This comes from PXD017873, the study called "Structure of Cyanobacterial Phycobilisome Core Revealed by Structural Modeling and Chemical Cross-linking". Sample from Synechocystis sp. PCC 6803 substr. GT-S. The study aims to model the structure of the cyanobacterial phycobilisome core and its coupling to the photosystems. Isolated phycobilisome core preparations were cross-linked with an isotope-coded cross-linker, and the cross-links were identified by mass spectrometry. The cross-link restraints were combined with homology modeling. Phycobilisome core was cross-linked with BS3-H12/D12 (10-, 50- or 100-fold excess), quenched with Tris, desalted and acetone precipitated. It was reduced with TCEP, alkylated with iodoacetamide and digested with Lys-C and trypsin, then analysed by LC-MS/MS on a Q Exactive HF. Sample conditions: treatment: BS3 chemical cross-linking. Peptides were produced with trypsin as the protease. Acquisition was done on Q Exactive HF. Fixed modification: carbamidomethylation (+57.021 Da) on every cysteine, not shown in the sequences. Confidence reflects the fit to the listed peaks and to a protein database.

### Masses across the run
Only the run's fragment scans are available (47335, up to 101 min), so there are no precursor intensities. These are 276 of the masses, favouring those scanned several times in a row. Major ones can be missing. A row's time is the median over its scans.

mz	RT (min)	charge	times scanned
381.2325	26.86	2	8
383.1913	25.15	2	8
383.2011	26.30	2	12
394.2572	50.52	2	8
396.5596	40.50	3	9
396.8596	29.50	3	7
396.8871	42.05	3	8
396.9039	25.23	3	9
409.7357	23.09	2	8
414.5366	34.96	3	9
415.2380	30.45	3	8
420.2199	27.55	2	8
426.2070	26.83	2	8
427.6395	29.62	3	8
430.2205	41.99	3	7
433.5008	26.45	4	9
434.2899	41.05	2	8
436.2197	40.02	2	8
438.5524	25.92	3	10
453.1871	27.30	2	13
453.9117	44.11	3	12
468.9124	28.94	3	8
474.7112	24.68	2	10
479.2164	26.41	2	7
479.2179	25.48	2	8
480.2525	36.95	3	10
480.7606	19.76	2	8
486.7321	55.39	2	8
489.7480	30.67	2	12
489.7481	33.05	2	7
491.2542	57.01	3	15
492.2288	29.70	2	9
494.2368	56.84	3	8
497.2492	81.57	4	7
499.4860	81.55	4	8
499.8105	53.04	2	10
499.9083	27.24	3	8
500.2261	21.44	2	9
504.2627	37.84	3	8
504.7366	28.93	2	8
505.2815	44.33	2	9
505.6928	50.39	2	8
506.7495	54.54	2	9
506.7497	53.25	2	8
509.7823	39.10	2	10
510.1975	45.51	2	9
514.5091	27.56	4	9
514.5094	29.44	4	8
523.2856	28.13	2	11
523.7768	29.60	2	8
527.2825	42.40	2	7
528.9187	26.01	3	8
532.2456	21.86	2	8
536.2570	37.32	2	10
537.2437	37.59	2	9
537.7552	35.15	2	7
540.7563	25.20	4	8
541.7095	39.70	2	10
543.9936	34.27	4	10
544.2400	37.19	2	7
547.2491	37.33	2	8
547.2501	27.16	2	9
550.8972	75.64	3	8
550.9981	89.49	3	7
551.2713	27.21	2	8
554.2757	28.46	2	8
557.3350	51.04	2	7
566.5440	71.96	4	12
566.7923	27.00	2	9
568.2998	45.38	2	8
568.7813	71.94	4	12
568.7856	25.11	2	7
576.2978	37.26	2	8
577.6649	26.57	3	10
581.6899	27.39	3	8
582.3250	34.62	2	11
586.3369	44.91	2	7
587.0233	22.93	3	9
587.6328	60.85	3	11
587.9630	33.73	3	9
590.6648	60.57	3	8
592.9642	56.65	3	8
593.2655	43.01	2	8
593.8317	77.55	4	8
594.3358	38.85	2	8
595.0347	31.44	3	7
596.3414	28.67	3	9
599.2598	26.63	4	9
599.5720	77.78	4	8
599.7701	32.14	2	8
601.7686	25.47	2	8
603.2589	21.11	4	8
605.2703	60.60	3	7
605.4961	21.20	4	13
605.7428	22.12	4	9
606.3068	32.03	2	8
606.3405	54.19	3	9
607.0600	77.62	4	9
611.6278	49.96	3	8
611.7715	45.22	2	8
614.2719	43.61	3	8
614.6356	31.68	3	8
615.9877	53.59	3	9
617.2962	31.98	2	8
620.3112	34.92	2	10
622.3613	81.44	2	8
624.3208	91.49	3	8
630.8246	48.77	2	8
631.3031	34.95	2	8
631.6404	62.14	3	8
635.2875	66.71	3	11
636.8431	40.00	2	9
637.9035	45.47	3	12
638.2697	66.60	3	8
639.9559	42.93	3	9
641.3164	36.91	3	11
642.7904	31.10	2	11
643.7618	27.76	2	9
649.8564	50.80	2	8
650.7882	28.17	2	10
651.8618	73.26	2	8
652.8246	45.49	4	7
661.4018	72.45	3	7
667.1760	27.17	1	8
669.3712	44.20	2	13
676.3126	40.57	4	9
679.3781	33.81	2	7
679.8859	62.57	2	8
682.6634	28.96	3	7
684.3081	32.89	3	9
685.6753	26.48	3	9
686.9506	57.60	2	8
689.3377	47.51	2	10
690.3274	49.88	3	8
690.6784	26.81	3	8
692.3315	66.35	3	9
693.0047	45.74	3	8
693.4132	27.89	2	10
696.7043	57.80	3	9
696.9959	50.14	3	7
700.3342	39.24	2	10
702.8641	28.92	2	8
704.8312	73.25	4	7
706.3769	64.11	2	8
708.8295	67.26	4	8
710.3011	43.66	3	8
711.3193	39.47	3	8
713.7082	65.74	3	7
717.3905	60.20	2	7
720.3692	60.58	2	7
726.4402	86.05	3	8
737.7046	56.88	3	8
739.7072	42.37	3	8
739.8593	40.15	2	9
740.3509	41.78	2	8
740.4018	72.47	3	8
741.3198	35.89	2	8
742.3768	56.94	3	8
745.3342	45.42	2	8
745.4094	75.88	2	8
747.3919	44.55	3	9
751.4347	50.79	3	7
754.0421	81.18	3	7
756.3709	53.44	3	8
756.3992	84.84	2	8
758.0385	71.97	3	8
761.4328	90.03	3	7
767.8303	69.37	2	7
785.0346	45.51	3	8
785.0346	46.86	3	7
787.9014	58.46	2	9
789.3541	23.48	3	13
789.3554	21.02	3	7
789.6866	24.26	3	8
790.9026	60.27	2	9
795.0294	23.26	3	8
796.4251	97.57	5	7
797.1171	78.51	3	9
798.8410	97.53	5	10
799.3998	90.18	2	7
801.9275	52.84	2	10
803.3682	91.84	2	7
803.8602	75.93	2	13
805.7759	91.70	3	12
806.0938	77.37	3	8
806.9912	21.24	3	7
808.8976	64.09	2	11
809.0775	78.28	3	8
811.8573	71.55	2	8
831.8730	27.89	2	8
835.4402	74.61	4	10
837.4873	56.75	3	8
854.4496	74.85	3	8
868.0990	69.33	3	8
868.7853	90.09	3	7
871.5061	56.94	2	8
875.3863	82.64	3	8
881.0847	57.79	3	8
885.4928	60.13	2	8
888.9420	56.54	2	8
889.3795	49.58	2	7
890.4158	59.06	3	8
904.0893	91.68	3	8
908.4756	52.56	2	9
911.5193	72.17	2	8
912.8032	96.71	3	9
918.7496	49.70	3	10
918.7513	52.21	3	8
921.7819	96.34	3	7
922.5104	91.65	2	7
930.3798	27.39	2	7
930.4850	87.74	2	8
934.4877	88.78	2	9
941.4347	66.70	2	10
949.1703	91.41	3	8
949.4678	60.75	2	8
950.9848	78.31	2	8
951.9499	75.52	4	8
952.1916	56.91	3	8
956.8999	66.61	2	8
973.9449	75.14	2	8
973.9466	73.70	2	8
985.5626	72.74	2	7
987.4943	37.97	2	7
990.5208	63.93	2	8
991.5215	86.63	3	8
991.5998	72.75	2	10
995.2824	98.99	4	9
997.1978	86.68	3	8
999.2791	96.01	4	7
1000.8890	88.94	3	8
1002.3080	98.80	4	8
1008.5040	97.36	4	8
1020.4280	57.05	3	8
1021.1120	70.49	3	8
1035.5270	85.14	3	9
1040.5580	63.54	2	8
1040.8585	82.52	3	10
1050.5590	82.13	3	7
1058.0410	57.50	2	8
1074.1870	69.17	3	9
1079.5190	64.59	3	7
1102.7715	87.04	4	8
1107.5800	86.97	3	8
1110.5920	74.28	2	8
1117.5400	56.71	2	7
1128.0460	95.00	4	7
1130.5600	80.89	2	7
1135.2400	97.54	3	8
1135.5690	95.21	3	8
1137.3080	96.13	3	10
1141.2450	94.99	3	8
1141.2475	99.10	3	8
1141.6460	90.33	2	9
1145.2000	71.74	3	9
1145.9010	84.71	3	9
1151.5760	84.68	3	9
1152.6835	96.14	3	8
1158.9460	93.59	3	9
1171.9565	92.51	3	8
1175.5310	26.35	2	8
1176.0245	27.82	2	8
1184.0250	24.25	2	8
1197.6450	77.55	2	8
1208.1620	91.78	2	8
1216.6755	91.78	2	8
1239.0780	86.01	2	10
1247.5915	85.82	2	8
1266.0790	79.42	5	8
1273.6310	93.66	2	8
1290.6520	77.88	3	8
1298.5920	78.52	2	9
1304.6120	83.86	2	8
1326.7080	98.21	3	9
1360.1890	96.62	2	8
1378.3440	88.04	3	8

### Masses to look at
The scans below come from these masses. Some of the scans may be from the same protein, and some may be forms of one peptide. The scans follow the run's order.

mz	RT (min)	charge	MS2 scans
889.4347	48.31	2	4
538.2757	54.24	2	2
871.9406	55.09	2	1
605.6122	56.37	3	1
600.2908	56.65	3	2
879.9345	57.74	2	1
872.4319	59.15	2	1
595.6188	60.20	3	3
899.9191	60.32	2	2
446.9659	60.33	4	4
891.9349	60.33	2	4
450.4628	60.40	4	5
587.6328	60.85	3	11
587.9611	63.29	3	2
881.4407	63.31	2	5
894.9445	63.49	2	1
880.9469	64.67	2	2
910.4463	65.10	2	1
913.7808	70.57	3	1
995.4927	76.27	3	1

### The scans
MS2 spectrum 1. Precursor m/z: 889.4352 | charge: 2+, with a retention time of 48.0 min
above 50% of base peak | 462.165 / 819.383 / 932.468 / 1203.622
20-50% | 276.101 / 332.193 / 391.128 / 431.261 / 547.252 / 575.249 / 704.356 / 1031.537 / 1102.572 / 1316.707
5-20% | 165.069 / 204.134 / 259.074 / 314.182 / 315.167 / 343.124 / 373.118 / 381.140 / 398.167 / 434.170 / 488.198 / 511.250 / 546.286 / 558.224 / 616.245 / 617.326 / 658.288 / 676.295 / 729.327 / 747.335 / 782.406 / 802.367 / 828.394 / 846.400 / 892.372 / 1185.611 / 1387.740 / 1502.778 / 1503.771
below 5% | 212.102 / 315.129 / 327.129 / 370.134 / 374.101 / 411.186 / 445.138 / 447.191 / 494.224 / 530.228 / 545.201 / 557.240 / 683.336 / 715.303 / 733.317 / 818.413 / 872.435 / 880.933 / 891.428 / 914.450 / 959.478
Matches:
- M[Oxidation]QDAITAVIN[Deamidated]SADVQGK (prob. 99%)
Protein: Allophycocyanin beta chain (apcB, Q01952)
Ions assigned: {"462.165": "b4", "1203.622": "y12", "819.383": "y8", "932.468": "y9", "704.356": "y7", "1031.537": "y10", "391.128": "b3", "1102.572": "y11", "276.101": "b2", "575.249": "b5", "547.252": "a5", "1316.707": "y13", "332.193": "y3", "431.261": "y4", "846.400": "b8", "204.134": "y2", "747.335": "b7", "1503.771": "y15 iso1", "398.167": "b4-CH4SO", "617.326": "y6", "729.327": "b7-H2O", "1502.778": "y15", "1387.740": "y14", "676.295": "b6", "546.286": "y5", "658.288": "b6-H2O", "828.394": "b8-H2O", "315.167": "y3-NH3", "259.074": "b2-NH3", "1185.611": "y12-H2O", "434.170": "a4", "558.224": "b5-NH3", "373.118": "b3-H2O", "314.182": "y3-H2O", "511.250": "b5-CH4SO", "782.406": "b8-CH4SO", "212.102": "b2-CH4SO", "959.478": "b9", "327.129": "b3-CH4SO", "914.450": "y9-H2O", "315.129": "QDA internal", "818.413": "a8", "445.138": "b4-NH3", "557.240": "b5-H2O", "374.101": "b3-NH3", "683.336": "b7-CH4SO"}

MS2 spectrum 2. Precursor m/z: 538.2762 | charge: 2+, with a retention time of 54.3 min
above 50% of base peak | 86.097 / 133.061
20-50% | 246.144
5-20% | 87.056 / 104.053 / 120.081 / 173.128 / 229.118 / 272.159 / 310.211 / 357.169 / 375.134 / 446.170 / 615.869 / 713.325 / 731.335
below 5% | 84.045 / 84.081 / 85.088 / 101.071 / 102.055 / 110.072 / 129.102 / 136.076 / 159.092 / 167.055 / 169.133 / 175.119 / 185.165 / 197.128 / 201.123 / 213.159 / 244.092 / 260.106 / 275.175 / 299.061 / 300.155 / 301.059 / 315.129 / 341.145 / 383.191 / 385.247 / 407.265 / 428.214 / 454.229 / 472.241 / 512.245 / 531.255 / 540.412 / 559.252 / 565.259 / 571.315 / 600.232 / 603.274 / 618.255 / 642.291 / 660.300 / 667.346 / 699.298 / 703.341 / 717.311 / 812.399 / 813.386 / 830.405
Matches:
- MQDAITAVIN (prob. 99%)
Protein: Allophycocyanin beta chain (apcB, Q01952)
Ions assigned: {"86.097": "immonium L/I", "133.061": "y1", "246.144": "y2", "731.335": "b7", "87.056": "immonium N", "713.325": "b7-H2O", "229.118": "y2-NH3", "446.170": "b4", "104.053": "immonium M", "272.159": "TAV internal", "375.134": "b3", "101.071": "immonium Q", "260.106": "b2", "642.291": "b6-H2O", "559.252": "b5", "830.405": "b8", "213.159": "VI internal", "84.045": "immonium Q-NH3", "300.155": "DAI internal", "185.165": "VI-CO internal", "812.399": "b8-H2O", "315.129": "QDA internal", "660.300": "b6", "428.214": "QDAI internal", "531.255": "a5", "813.386": "b8-NH3", "703.341": "a7", "244.092": "QD internal"}

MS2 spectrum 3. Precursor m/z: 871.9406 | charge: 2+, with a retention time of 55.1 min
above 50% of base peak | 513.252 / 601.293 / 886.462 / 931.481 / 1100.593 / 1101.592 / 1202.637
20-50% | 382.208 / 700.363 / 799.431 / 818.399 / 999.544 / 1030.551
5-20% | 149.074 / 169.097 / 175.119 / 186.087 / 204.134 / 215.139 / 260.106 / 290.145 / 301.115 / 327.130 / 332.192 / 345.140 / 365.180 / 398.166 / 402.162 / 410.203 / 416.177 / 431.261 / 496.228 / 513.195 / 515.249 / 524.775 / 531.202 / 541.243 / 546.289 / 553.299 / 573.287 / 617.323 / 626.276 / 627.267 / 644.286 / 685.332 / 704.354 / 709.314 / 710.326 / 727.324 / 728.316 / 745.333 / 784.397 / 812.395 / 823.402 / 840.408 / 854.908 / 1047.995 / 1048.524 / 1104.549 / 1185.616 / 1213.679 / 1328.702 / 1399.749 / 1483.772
Against scan 1, the neutral mass is about 34.99 Da lighter. The peaks in common include that scan's y2, y3, y4, y5, y6 and y7.
Matches:
- MQD[Dehydrated]AITAVINSADVQGK (prob. 85%)
- another sequence or form (prob. 15%)
Protein: Allophycocyanin beta chain (apcB, Q01952)
Ions assigned: {"513.252": "a5", "1202.637": "y12", "1101.592": "y11", "931.481": "y9", "1030.551": "y10", "818.399": "y8", "260.106": "b2", "332.192": "y3", "204.134": "y2", "431.261": "y4", "704.354": "y7", "541.243": "b5", "410.203": "QD[Dehydrated]AI internal", "546.289": "y5", "812.395": "b8", "1483.772": "y15", "784.397": "a8", "617.323": "y6", "1185.616": "y12-NH3"}

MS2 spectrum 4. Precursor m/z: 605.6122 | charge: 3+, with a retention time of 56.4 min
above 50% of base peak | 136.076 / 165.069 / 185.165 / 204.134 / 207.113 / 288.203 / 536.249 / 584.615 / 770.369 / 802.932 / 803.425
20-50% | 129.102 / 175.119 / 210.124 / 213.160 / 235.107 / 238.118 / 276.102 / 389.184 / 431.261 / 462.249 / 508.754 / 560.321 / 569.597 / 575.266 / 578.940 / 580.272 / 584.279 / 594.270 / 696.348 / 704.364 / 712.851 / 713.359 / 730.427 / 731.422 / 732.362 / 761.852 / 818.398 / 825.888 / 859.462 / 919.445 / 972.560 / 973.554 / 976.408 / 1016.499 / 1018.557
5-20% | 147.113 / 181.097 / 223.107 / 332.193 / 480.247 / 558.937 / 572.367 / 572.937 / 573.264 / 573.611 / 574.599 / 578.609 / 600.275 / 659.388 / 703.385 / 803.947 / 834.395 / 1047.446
Matches: not identified

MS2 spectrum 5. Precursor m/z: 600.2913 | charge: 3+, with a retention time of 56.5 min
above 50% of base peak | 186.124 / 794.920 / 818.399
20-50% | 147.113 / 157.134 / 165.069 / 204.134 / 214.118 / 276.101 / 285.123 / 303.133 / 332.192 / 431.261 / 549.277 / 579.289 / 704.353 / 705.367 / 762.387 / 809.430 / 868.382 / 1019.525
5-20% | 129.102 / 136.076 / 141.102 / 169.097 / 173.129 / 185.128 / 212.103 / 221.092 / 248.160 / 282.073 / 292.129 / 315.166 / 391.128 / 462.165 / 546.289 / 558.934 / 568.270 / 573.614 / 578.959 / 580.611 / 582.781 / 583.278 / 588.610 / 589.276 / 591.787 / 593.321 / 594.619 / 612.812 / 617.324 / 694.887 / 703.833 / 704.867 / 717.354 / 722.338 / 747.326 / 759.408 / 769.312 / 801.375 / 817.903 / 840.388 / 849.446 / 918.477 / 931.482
Matches: unknown

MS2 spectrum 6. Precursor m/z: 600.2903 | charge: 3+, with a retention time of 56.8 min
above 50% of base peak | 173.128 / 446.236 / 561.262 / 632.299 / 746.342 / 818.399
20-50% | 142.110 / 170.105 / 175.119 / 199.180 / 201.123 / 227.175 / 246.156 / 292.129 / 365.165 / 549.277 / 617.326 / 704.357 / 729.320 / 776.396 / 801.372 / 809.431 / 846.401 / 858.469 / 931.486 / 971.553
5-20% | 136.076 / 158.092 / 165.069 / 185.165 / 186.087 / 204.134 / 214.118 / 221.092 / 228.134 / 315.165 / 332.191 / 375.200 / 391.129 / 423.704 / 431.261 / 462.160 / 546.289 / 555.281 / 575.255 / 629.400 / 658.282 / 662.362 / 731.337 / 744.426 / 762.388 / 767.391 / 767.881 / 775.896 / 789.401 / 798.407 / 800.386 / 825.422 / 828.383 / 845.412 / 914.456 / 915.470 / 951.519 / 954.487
Matches: none found

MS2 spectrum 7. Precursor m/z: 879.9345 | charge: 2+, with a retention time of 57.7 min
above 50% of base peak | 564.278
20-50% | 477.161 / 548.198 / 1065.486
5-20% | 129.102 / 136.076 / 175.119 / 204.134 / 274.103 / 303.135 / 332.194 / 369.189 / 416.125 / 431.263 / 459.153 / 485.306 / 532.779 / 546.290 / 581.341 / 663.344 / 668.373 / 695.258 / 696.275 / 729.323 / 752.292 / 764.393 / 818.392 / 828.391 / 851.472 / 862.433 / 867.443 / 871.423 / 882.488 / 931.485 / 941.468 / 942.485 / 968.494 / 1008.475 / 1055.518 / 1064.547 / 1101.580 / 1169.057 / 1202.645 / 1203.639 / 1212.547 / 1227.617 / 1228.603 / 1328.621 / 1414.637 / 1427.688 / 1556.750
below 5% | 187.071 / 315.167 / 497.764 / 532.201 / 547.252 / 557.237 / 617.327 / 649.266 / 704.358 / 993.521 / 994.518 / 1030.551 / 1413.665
Against scan 3, the neutral mass is about 15.99 Da heavier. The peaks in common include scan 3's y5, y6, y7, y8, y9, y10, y11 and y12. Shifted by that mass: scan 3's b5 to 557.237, b8 to 828.391.
Matches:
- M[Oxidation]QD[Dehydrated]AITAVINSADVQGK (prob. 85%)
- another sequence or form (prob. 15%)
Protein: Allophycocyanin beta chain (apcB, Q01952)
Ions assigned: {"828.391": "b8", "1328.621": "b13", "332.194": "y3", "871.423": "prec-NH3^2+", "818.392": "y8", "431.263": "y4", "204.134": "y2", "1427.688": "b14", "941.468": "b9", "931.485": "y9", "1203.639": "y12 iso1", "764.393": "b8-CH4SO", "1202.645": "y12", "729.323": "b7", "274.103": "SAD internal", "546.290": "y5", "1055.518": "b10", "1101.580": "y11", "129.102": "y1-H2O", "315.167": "y3-NH3", "1030.551": "y10", "617.327": "y6", "704.358": "y7", "557.237": "b5"}

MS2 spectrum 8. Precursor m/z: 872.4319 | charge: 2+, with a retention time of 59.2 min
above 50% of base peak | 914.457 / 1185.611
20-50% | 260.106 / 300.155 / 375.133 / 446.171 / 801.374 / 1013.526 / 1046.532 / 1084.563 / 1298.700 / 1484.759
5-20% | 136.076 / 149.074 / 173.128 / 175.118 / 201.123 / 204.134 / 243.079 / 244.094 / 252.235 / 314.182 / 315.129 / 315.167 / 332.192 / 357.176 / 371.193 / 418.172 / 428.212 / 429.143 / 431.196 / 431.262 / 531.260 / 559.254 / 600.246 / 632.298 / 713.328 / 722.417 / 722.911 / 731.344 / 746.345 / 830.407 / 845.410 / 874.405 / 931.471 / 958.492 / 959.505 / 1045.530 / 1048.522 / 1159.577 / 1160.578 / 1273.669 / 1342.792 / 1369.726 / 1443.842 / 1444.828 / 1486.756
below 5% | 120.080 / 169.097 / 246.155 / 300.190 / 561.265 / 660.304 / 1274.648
Compared with scan 3, the neutral mass is about 0.98 Da heavier. Recurring here: that scan's b2, y2, y3 and y4. Moved by the same mass: that scan's y15 to 1484.759.
Matches:
- MQDAITAVIN[Ammonia-loss]SADVQGK (prob. 70%)
- another sequence or form (prob. 30%)
Protein: Allophycocyanin beta chain (apcB, Q01952), if the peptide is right
Ions assigned: {"1185.611": "y12", "914.457": "y9", "1013.526": "y10", "446.171": "b4", "1084.563": "y11", "375.133": "b3", "260.106": "b2", "801.374": "y8", "1484.759": "y15", "1298.700": "y13", "300.155": "DAI internal", "332.192": "y3", "431.262": "y4", "559.254": "b5", "531.260": "a5", "204.134": "y2", "315.129": "QDA internal", "428.212": "QDAI internal", "418.172": "a4", "244.094": "QD internal", "1369.726": "y14", "429.143": "b4-NH3", "830.407": "b8", "731.344": "b7", "243.079": "b2-NH3", "315.167": "y3-NH3", "713.328": "b7-H2O", "314.182": "y3-H2O", "660.304": "b6"}

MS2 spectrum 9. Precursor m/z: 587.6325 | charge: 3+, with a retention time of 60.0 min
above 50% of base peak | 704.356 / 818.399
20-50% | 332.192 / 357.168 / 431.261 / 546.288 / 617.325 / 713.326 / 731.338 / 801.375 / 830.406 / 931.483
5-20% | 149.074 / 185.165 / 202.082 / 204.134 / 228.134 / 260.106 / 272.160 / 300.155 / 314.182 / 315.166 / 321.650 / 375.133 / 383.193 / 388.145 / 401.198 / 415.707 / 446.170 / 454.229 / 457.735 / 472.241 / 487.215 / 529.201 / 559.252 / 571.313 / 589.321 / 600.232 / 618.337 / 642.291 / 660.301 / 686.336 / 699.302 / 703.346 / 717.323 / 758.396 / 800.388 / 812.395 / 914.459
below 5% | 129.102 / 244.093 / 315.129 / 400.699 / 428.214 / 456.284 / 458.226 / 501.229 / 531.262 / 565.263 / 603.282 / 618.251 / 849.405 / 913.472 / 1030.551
Relative to scan 3, this peptide measures about 18.01 Da heavier. Shared peaks include that scan's y3, y4, y5, y6, y7, y8, y9 and y10. Shifted by that mass: scan 3's b5 to 559.252, b8 to 830.406.
Matches:
- MQDAITAVINSADVQGK (prob. 99%)
Protein: Allophycocyanin beta chain (apcB, Q01952)
Ions assigned: {"818.399": "y8", "704.356": "y7", "731.338": "b7", "801.375": "y8-NH3", "617.325": "y6", "931.483": "y9", "546.288": "y5", "332.192": "y3", "830.406": "b8", "431.261": "y4", "713.326": "b7-H2O", "914.459": "y9-NH3", "204.134": "y2", "228.134": "IN internal", "315.166": "y3-NH3", "642.291": "b6-H2O", "446.170": "b4", "260.106": "b2", "800.388": "y8-H2O", "812.395": "b8-H2O", "375.133": "b3", "559.252": "b5", "660.301": "b6", "314.182": "y3-H2O", "388.145": "NSAD internal", "202.082": "NS internal", "272.160": "TAV internal", "300.155": "DAI internal", "457.735": "y9-NH3^2+", "703.346": "a7", "531.262": "a5", "428.214": "QDAI internal", "400.699": "y8-H2O^2+", "913.472": "y9-H2O", "315.129": "QDA internal", "129.102": "y1-H2O", "244.093": "QD internal", "1030.551": "y10"}

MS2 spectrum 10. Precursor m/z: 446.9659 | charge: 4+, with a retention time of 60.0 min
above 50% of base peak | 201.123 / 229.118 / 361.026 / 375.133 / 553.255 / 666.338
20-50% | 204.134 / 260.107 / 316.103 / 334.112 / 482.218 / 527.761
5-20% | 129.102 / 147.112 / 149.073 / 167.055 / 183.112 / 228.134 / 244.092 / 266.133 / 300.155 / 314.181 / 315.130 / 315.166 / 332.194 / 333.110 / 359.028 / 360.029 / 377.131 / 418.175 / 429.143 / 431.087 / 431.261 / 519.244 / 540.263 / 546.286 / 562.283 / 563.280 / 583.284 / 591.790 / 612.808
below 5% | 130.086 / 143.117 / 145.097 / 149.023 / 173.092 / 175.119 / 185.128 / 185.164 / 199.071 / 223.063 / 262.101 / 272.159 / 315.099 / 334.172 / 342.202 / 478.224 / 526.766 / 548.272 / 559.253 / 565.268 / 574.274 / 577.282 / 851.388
Against scan 9, this peptide measures about 23.96 Da heavier. Shared peaks include that scan's b2, b3, b5, y2, y3 and y4.
Matches:
- MQDAITAVINSADVQGK + an aluminium ion in place of three protons (+23.958 Da) (site open) (prob. 90%)
Protein: Allophycocyanin beta chain (apcB, Q01952)
Ions assigned: {"375.133": "b3", "204.134": "y2", "260.107": "b2", "527.761": "y10^2+", "315.166": "y3-NH3", "129.102": "y1-H2O", "429.143": "b4-NH3", "332.194": "y3", "563.280": "y11^2+", "315.130": "QDA internal", "431.261": "y4", "147.112": "y1", "314.181": "y3-H2O", "300.155": "DAI internal", "519.244": "y10-NH3^2+", "130.086": "y1-NH3", "559.253": "b5", "478.224": "y9^2+", "272.159": "TAV internal"}

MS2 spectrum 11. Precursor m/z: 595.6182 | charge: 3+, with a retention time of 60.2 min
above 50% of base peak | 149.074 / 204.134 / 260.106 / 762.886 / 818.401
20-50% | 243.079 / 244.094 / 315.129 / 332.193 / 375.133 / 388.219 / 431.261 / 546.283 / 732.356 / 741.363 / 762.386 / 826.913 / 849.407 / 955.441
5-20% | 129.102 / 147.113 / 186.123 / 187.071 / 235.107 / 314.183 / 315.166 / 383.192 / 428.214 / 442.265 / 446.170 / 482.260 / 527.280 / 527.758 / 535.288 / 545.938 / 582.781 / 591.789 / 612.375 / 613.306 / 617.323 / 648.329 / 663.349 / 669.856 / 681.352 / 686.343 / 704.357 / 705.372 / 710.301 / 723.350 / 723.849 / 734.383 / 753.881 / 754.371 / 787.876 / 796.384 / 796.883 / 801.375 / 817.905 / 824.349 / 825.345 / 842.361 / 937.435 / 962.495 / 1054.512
The same neutral mass and time as scan 10, whose b2, b3, y2, y3, y4 and y10^2+ recur. So this is probably the same peptide, though this scan can't settle it alone.
Matches: unassigned

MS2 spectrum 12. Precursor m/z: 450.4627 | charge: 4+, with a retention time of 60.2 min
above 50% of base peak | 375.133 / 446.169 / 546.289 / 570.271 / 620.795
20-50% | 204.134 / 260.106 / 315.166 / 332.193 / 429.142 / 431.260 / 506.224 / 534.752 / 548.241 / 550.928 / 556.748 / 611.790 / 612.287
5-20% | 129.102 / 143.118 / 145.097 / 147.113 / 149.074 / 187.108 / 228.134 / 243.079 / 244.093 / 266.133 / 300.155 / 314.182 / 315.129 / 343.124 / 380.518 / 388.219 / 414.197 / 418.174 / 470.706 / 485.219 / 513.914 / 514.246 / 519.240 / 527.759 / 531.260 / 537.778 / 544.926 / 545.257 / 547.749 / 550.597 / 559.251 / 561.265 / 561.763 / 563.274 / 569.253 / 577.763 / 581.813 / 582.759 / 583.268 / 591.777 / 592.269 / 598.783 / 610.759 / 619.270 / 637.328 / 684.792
Against scan 9, this peptide measures about 37.95 Da heavier. Shared peaks include scan 9's b2, b3, b4, b5, y2, y3 and y4.
Matches:
- MQDAITAVINSADVQGK with a calcium ion in place of two protons (+37.947 Da) (unlocalised) (prob. 90%)
Protein: Allophycocyanin beta chain (apcB, Q01952)
Ions assigned: {"620.795": "y12^2+", "446.169": "b4", "375.133": "b3", "570.271": "y11^2+", "204.134": "y2", "534.752": "y10^2+", "260.106": "b2", "315.166": "y3-NH3", "612.287": "y12-NH3^2+", "332.193": "y3", "611.790": "y12-H2O^2+", "429.142": "b4-NH3", "431.260": "y4", "129.102": "y1-H2O", "315.129": "QDA internal", "314.182": "y3-H2O", "561.763": "y11-NH3^2+", "561.265": "y11-H2O^2+", "244.093": "QD internal", "559.251": "b5", "485.219": "y9^2+", "418.174": "a4", "147.113": "y1", "187.108": "y2-NH3", "228.134": "IN internal", "531.260": "a5", "243.079": "b2-NH3", "300.155": "DAI internal"}

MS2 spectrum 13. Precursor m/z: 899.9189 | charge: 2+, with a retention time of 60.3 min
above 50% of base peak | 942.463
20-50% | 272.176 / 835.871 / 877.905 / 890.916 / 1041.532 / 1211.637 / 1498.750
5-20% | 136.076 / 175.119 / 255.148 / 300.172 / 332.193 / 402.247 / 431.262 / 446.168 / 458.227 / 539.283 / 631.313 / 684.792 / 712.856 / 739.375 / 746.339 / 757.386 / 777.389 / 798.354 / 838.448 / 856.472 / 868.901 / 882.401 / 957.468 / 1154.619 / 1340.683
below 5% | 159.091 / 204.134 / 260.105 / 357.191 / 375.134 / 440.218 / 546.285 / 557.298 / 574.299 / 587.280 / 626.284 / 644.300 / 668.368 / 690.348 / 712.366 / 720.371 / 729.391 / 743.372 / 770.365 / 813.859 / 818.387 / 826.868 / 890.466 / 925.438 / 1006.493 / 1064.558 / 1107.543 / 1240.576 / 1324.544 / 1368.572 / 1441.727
The same neutral mass and time as scan 12, whose b2, b3, b4, y2, y3 and y4 are here too. So it is probably the same peptide, although on its own this scan gives no match.
Matches: none found

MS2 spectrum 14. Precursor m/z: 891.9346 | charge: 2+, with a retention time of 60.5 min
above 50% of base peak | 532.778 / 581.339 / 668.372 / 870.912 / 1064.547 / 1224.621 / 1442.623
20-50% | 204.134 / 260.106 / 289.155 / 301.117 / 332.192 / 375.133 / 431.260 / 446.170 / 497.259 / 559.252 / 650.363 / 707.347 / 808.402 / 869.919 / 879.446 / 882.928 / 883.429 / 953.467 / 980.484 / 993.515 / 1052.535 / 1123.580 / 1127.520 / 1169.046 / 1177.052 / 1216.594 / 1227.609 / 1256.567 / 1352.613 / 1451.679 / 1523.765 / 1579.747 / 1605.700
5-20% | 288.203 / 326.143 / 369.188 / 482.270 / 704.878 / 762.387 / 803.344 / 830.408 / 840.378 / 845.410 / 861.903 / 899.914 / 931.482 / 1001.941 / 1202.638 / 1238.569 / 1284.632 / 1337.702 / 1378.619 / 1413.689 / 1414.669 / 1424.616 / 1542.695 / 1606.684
Relative to scan 9, the neutral mass is about 21.98 Da heavier. The peaks in common include that scan's b2, b3, b4, b5, b8, y2, y3 and y4. Shifted by that mass: scan 9's y8 to 840.378, y9 to 953.467, y10 to 1052.535.
Matches:
- MQDAITAVINSADVQGK with a sodium ion in place of a proton (+21.982 Da) (unlocalised) (prob. 90%)
Protein: Allophycocyanin beta chain (apcB, Q01952)
Ions assigned: {"1224.621": "y12", "446.170": "b4", "431.260": "y4", "204.134": "y2", "883.429": "prec-NH3^2+", "1352.613": "b13", "332.192": "y3", "882.928": "prec-H2O^2+", "1523.765": "y15", "1123.580": "y11", "953.467": "y9", "375.133": "b3", "1052.535": "y10", "1451.679": "b14", "260.106": "b2", "559.252": "b5", "1579.747": "b15", "1337.702": "y13", "704.878": "y14^2+", "840.378": "y8", "762.387": "y15^2+", "830.408": "b8"}

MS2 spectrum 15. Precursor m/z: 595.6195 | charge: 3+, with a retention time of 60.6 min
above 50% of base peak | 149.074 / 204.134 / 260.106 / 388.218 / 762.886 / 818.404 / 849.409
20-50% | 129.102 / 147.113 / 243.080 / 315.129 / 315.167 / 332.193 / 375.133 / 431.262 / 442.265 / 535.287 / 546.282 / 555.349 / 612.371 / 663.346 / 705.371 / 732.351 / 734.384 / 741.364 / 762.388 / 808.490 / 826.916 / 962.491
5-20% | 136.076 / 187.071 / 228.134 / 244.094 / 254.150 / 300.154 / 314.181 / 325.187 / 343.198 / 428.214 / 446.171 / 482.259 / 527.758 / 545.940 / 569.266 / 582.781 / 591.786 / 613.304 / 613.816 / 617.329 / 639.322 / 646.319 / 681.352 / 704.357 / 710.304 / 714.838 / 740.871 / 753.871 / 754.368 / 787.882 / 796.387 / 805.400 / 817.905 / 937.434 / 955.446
Same neutral mass and time as scan 10, whose b2, b3, y2, y3, y4 and y10^2+ are here too. So it is probably the same peptide, although on its own this scan gives no match.
Matches: unassigned

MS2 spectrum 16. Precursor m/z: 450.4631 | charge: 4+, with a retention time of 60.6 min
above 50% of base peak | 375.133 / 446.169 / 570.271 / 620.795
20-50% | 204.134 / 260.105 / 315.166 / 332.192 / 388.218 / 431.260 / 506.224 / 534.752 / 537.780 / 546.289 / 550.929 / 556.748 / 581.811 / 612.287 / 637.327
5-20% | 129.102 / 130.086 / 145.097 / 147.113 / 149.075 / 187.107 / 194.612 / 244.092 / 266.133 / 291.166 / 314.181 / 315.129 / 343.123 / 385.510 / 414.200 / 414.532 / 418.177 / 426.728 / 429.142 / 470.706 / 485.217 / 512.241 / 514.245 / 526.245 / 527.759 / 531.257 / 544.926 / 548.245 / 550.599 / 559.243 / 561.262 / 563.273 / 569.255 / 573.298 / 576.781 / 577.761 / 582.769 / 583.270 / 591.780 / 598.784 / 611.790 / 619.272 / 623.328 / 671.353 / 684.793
Same precursor as scan 12 and at about the same time. Recurring here: that scan's y1, y2, y3, y4, y9^2+, y10^2+, y11^2+ and y12^2+.
Matches:
- MQDAITAVINSADVQGK and a calcium ion in place of two protons (+37.947 Da), position not fixed by the fragments (prob. 90%)
Protein: Allophycocyanin beta chain (apcB, Q01952)
Ions assigned: {"620.795": "y12^2+", "446.169": "b4", "375.133": "b3", "570.271": "y11^2+", "534.752": "y10^2+", "204.134": "y2", "315.166": "y3-NH3", "260.105": "b2", "431.260": "y4", "332.192": "y3", "612.287": "y12-NH3^2+", "129.102": "y1-H2O", "611.790": "y12-H2O^2+", "314.181": "y3-H2O", "429.142": "b4-NH3", "315.129": "QDA internal", "561.262": "y11-H2O^2+", "418.177": "a4", "485.217": "y9^2+", "244.092": "QD internal", "147.113": "y1", "187.107": "y2-NH3", "130.086": "y1-NH3"}

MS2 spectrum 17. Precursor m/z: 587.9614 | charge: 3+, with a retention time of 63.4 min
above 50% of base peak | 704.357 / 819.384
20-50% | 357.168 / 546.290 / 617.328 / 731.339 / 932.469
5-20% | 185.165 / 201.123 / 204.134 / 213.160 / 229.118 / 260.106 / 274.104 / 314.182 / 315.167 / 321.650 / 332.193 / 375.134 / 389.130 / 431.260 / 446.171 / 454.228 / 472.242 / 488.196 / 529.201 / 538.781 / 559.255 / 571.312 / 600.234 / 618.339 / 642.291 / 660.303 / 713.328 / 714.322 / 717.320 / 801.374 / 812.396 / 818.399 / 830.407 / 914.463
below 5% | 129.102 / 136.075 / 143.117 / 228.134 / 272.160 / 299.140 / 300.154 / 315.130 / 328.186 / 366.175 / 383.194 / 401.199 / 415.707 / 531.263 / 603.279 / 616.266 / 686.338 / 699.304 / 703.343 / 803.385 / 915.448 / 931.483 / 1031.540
Relative to scan 9, the neutral mass is about 0.99 Da heavier. Shared peaks include that scan's b7, b8, y2, y3, y4, y5, y6 and y7. Moved by the same mass: that scan's y8 to 819.384, y9 to 932.469, y10 to 1031.540.
Matches:
- MQDAITAVIN[Deamidated]SADVQGK (prob. 99%)
Protein: Allophycocyanin beta chain (apcB, Q01952)
Ions assigned: {"819.384": "y8", "704.357": "y7", "932.469": "y9", "731.339": "b7", "617.328": "y6", "546.290": "y5", "332.193": "y3", "830.407": "b8", "431.260": "y4", "204.134": "y2", "713.328": "b7-H2O", "642.291": "b6-H2O", "229.118": "IN[Deamidated] internal", "315.167": "y3-NH3", "801.374": "y8-H2O", "446.171": "b4", "185.165": "VI-CO internal", "914.463": "y9-H2O", "389.130": "N[Deamidated]SAD internal", "314.182": "y3-H2O", "812.396": "b8-H2O", "559.255": "b5", "260.106": "b2", "660.303": "b6", "375.134": "b3", "201.123": "IN[Deamidated]-CO internal", "213.160": "VI internal", "274.104": "N[Deamidated]SA internal", "1031.540": "y10", "703.343": "a7", "328.186": "VIN[Deamidated] internal", "531.263": "a5", "272.160": "TAV internal", "915.448": "y9-NH3", "300.154": "DAI internal", "129.102": "y1-H2O", "228.134": "VQ internal", "315.130": "QDA internal"}

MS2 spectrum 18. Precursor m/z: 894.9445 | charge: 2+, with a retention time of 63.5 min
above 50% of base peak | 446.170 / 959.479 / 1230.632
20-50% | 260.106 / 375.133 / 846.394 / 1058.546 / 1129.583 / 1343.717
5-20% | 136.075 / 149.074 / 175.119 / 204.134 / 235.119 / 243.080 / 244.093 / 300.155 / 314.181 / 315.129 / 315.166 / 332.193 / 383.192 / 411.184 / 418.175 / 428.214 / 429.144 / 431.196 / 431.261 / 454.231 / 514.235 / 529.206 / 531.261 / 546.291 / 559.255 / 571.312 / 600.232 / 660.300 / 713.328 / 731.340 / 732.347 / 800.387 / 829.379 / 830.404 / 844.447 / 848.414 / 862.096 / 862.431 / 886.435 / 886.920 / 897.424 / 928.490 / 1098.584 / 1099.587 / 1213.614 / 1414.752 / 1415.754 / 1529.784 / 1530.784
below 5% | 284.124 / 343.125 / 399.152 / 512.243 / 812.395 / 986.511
Relative to scan 9, the neutral mass is about 28.00 Da heavier. The peaks in common include scan 9's b5, b6, b7, b8, y2, y3, y4 and y5. Shifted by that mass: that scan's y7 to 732.347, y8 to 846.394, y9 to 959.479, y10 to 1058.546.
Matches:
- MQDAITAVINS[Formyl]ADVQGK (prob. 90%)
Protein: Allophycocyanin beta chain (apcB, Q01952)
Ions assigned: {"1230.632": "y12", "959.479": "y9", "446.170": "b4", "375.133": "b3", "1058.546": "y10", "846.394": "y8", "1129.583": "y11", "260.106": "b2", "1343.717": "y13", "1530.784": "y15 iso1", "1529.784": "y15", "332.193": "y3", "431.261": "y4", "559.255": "b5", "531.261": "a5", "732.347": "y7", "315.129": "QDA internal", "300.155": "DAI internal", "204.134": "y2", "429.144": "b4-NH3", "244.093": "QD internal", "428.214": "QDAI internal", "830.404": "b8", "1415.754": "y14 iso1", "1414.752": "y14", "418.175": "a4", "886.435": "prec-NH3^2+", "713.328": "b7-H2O", "731.340": "b7", "243.080": "b2-NH3", "546.291": "y5", "315.166": "y3-NH3", "660.300": "b6", "1213.614": "y12-NH3", "314.181": "y3-H2O", "812.395": "b8-H2O"}

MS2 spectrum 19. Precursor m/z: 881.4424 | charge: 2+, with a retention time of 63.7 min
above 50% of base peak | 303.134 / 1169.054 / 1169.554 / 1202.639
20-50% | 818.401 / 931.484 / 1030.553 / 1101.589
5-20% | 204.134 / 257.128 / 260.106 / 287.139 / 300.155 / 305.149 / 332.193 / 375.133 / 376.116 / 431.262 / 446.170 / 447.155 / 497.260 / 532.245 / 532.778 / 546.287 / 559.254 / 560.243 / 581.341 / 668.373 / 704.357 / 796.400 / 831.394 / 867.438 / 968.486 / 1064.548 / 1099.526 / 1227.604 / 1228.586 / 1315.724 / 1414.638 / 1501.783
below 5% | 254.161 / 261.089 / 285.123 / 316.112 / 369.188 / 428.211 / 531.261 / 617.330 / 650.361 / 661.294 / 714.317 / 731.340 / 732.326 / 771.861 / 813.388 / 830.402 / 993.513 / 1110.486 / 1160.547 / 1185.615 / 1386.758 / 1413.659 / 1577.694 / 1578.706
The same neutral mass as scan 17, at another charge and at about the same time. A modification may sit on another residue here, which would move the fragments between the two sites. Shared peaks include that scan's y2, y3, y4, y5, y6 and y7.
Matches:
- MQ[Deamidated]DAITAVINSADVQGK (prob. 50%)
- MQDAITAVINSADVQGK via the M+1 peak (prob. 35%)
Either deamidation, or the instrument picked a heavier isotope.
Protein: Allophycocyanin beta chain (apcB, Q01952)
Ions assigned (first sequence): {"1202.639": "y12", "931.484": "y9", "1030.553": "y10", "1101.589": "y11", "818.401": "y8", "447.155": "b4", "1315.724": "y13", "704.357": "y7", "1501.783": "y15", "332.193": "y3", "560.243": "b5", "204.134": "y2", "376.116": "b3", "300.155": "DAI internal", "831.394": "b8", "532.245": "a5", "431.262": "y4", "546.287": "y5", "1413.659": "b14-NH3", "732.326": "b7", "1386.758": "y14", "316.112": "Q[Deamidated]DA internal", "714.317": "b7-H2O", "617.330": "y6", "813.388": "b8-H2O", "261.089": "b2", "1185.615": "y12-NH3"}

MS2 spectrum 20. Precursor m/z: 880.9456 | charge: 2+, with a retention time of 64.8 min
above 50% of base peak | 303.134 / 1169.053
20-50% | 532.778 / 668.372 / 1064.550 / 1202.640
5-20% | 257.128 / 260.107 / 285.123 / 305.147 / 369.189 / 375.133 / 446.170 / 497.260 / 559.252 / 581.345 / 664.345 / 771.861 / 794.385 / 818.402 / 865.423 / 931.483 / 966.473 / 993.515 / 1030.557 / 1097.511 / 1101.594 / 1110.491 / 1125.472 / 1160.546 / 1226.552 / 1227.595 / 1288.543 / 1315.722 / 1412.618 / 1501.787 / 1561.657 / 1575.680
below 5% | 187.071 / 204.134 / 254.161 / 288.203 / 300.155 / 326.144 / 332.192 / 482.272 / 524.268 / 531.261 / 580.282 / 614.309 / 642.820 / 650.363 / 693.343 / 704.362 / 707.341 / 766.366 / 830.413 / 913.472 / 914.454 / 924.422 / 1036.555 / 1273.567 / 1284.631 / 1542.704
Same neutral mass as scan 9, in a different charge state, but 5 min later. Recurring here: scan 9's b5, b8, y2, y3, y7, y8, y9 and y10.
Matches:
- MQDAITAVINSADVQGK (prob. 99%)
Protein: Allophycocyanin beta chain (apcB, Q01952)
Ions assigned: {"1202.640": "y12", "931.483": "y9", "1030.557": "y10", "446.170": "b4", "1101.594": "y11", "818.402": "y8", "375.133": "b3", "260.107": "b2", "1501.787": "y15", "1315.722": "y13", "559.252": "b5", "704.362": "y7", "830.413": "b8", "531.261": "a5", "204.134": "y2", "300.155": "DAI internal", "332.192": "y3", "913.472": "y9-H2O", "914.454": "y9-NH3"}

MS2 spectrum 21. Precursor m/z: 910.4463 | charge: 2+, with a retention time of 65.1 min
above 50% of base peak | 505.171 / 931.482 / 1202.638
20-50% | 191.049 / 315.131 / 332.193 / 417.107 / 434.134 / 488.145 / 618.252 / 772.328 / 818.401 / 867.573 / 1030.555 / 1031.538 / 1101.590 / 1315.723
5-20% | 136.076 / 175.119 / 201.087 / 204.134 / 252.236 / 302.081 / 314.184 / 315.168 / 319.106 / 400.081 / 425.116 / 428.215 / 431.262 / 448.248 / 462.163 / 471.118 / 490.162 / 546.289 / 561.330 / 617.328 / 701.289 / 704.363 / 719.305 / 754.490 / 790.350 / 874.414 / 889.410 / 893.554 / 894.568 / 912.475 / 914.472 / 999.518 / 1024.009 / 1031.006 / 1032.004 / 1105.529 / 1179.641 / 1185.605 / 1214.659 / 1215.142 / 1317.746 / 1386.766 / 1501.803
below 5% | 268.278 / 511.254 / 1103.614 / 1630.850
Relative to scan 1, this peptide measures about 42.02 Da heavier. Shared peaks include that scan's y2, y3, y4, y5, y6 and y7.
Matches:
- [Carbamyl]-M[Oxidation]QDAITAVINSADVQGK (prob. 90%)
Protein: Allophycocyanin beta chain (apcB, Q01952)
Ions assigned: {"1202.638": "y12", "505.171": "b4", "931.482": "y9", "1030.555": "y10", "818.401": "y8", "434.134": "b3", "1101.590": "y11", "1315.723": "y13", "618.252": "b5", "772.328": "b7-H2O", "191.049": "b1", "315.131": "QDA internal", "488.145": "b4-NH3", "417.107": "b3-NH3", "332.193": "y3", "701.289": "b6-H2O", "204.134": "y2", "546.289": "y5", "431.262": "y4", "704.363": "y7", "719.305": "b6", "889.410": "b8", "1386.766": "y14", "1185.605": "y12-NH3", "617.328": "y6", "319.106": "b2", "428.215": "QDAI internal", "314.184": "y3-H2O", "302.081": "b2-NH3", "315.168": "y3-NH3"}

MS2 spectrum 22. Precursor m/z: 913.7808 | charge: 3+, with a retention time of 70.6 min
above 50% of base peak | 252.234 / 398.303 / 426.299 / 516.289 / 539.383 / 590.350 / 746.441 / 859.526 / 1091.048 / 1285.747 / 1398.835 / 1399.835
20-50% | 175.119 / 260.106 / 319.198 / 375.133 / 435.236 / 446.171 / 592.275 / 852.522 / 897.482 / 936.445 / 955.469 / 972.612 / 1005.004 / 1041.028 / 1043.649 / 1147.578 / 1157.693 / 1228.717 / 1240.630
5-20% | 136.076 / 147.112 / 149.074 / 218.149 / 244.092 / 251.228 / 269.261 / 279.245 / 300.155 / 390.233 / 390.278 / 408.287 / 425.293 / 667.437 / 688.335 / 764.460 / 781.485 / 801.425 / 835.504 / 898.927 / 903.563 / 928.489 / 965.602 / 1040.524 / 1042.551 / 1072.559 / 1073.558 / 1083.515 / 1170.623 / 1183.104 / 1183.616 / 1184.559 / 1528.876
Matches:
- MQDAITAVINSAD[Methyl]VQGKYLDGAAMDK (prob. 15%)
- MQDAITAVINSADVQGKYLD[Methyl]GAAMDK (prob. 15%)
- MQDAITAVINSADVQGK[Methyl]YLDGAAMDK (prob. 10%)
- another sequence or form (prob. 60%)
Localization is not certain.
Protein: Allophycocyanin beta chain (apcB, Q01952), if the peptide is right
Ions assigned (first sequence): {"1091.048": "y21^2+", "446.171": "b4", "375.133": "b3", "1041.028": "y20^2+ iso1", "260.106": "b2", "955.469": "y18^2+", "592.275": "y6", "1240.630": "y24^2+", "1005.004": "y19^2+", "1147.578": "y22^2+", "1040.524": "y20^2+", "136.076": "immonium Y", "1183.616": "y23^2+ iso1", "898.927": "y17^2+", "147.112": "y1", "1183.104": "y23^2+"}

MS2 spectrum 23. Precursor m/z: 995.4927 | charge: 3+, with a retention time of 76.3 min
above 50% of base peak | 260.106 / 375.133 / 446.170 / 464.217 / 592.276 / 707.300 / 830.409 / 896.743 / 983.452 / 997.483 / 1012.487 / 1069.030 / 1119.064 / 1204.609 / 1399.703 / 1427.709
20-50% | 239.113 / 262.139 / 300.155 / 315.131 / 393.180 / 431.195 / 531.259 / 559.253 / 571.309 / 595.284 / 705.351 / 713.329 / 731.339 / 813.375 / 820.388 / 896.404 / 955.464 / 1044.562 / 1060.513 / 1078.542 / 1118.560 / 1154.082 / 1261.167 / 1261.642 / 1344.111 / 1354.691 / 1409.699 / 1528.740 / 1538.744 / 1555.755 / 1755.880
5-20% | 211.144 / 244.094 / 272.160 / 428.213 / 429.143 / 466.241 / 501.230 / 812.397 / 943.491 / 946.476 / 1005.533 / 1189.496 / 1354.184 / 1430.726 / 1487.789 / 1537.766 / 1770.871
Matches:
- MQDAITAVIN[Deamidated]SADVQGKYLDGAAM[Oxidation]DKLK via the M+1 peak (prob. 50%)
- MQDAITAVINSADVQ[Deamidated]GKYLDGAAM[Oxidation]DKLK via the M+1 peak (prob. 25%)
- MQDAITAVINSADVQGKYLDGAAM[Oxidation]DKLK via the M+2 peak (prob. 10%)
Either deamidation, or the instrument picked a heavier isotope.
Protein: Allophycocyanin beta chain (apcB, Q01952)
Ions assigned (first sequence): {"446.170": "b4", "1204.609": "y23-NH3^2+", "1069.030": "y20-NH3^2+", "375.133": "b3", "260.106": "b2", "1119.064": "y21-NH3^2+ iso1", "830.409": "b8", "1012.487": "y19-NH3^2+", "559.253": "b5", "1154.082": "y22-NH3^2+", "1118.560": "y21-NH3^2+", "731.339": "b7", "1354.691": "y26-NH3^2+ iso1", "531.259": "a5", "813.375": "b8-NH3", "315.131": "QDA internal", "713.329": "b7-H2O", "300.155": "DAI internal", "272.160": "TAV internal", "812.397": "b8-H2O", "943.491": "b9", "1354.184": "y26-NH3^2+", "428.213": "QDAI internal", "244.094": "DGA internal", "429.143": "b4-NH3"}

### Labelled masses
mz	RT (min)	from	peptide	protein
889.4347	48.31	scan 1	M[Oxidation]QDAITAVIN[Deamidated]SADVQGK	apcB
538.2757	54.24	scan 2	MQDAITAVIN	apcB
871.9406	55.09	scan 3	MQD[Dehydrated]AITAVINSADVQGK	apcB
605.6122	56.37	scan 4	unlabelled	-
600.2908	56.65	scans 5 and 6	unlabelled	-
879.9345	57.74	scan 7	M[Oxidation]QD[Dehydrated]AITAVINSADVQGK	apcB
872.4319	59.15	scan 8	MQDAITAVIN[Ammonia-loss]SADVQGK (uncertain)	apcB, if the peptide is right
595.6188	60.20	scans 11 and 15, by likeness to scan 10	MQDAITAVINSADVQGK, carrying an aluminium ion in place of three protons (+23.958 Da) at an undetermined site	apcB
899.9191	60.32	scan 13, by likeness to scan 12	MQDAITAVINSADVQGK with a calcium ion in place of two protons (+37.947 Da) (unlocalised)	apcB
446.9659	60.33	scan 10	MQDAITAVINSADVQGK with an aluminium ion in place of three protons (+23.958 Da) (unlocalised)	apcB
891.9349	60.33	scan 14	MQDAITAVINSADVQGK, carrying a sodium ion in place of a proton (+21.982 Da) at an undetermined site	apcB
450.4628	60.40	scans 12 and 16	MQDAITAVINSADVQGK with a calcium ion in place of two protons (+37.947 Da) (unlocalised)	apcB
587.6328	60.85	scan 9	MQDAITAVINSADVQGK	apcB
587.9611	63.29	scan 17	MQDAITAVIN[Deamidated]SADVQGK	apcB
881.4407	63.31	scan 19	MQ[Deamidated]DAITAVINSADVQGK (uncertain)	apcB
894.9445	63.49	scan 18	MQDAITAVINS[Formyl]ADVQGK	apcB
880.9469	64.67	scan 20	MQDAITAVINSADVQGK	apcB
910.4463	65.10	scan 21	[Carbamyl]-M[Oxidation]QDAITAVINSADVQGK	apcB
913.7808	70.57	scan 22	MQDAITAVINSAD[Methyl]VQGKYLDGAAMDK (only a guess)	apcB, if the peptide is right
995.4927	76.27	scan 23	MQDAITAVIN[Deamidated]SADVQGKYLDGAAM[Oxidation]DKLK via the M+1 peak (uncertain)	apcB

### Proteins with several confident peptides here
- Scans 1, 2, 3, 7, 9, 10, 12, 14, 16, 17, 18, 19, 20, 21 and 23: 3 peptides of Allophycocyanin beta chain (apcB, Q01952). These scans cover residues 1-28 of its 161 residues. Scans 8 and 22 may belong here too.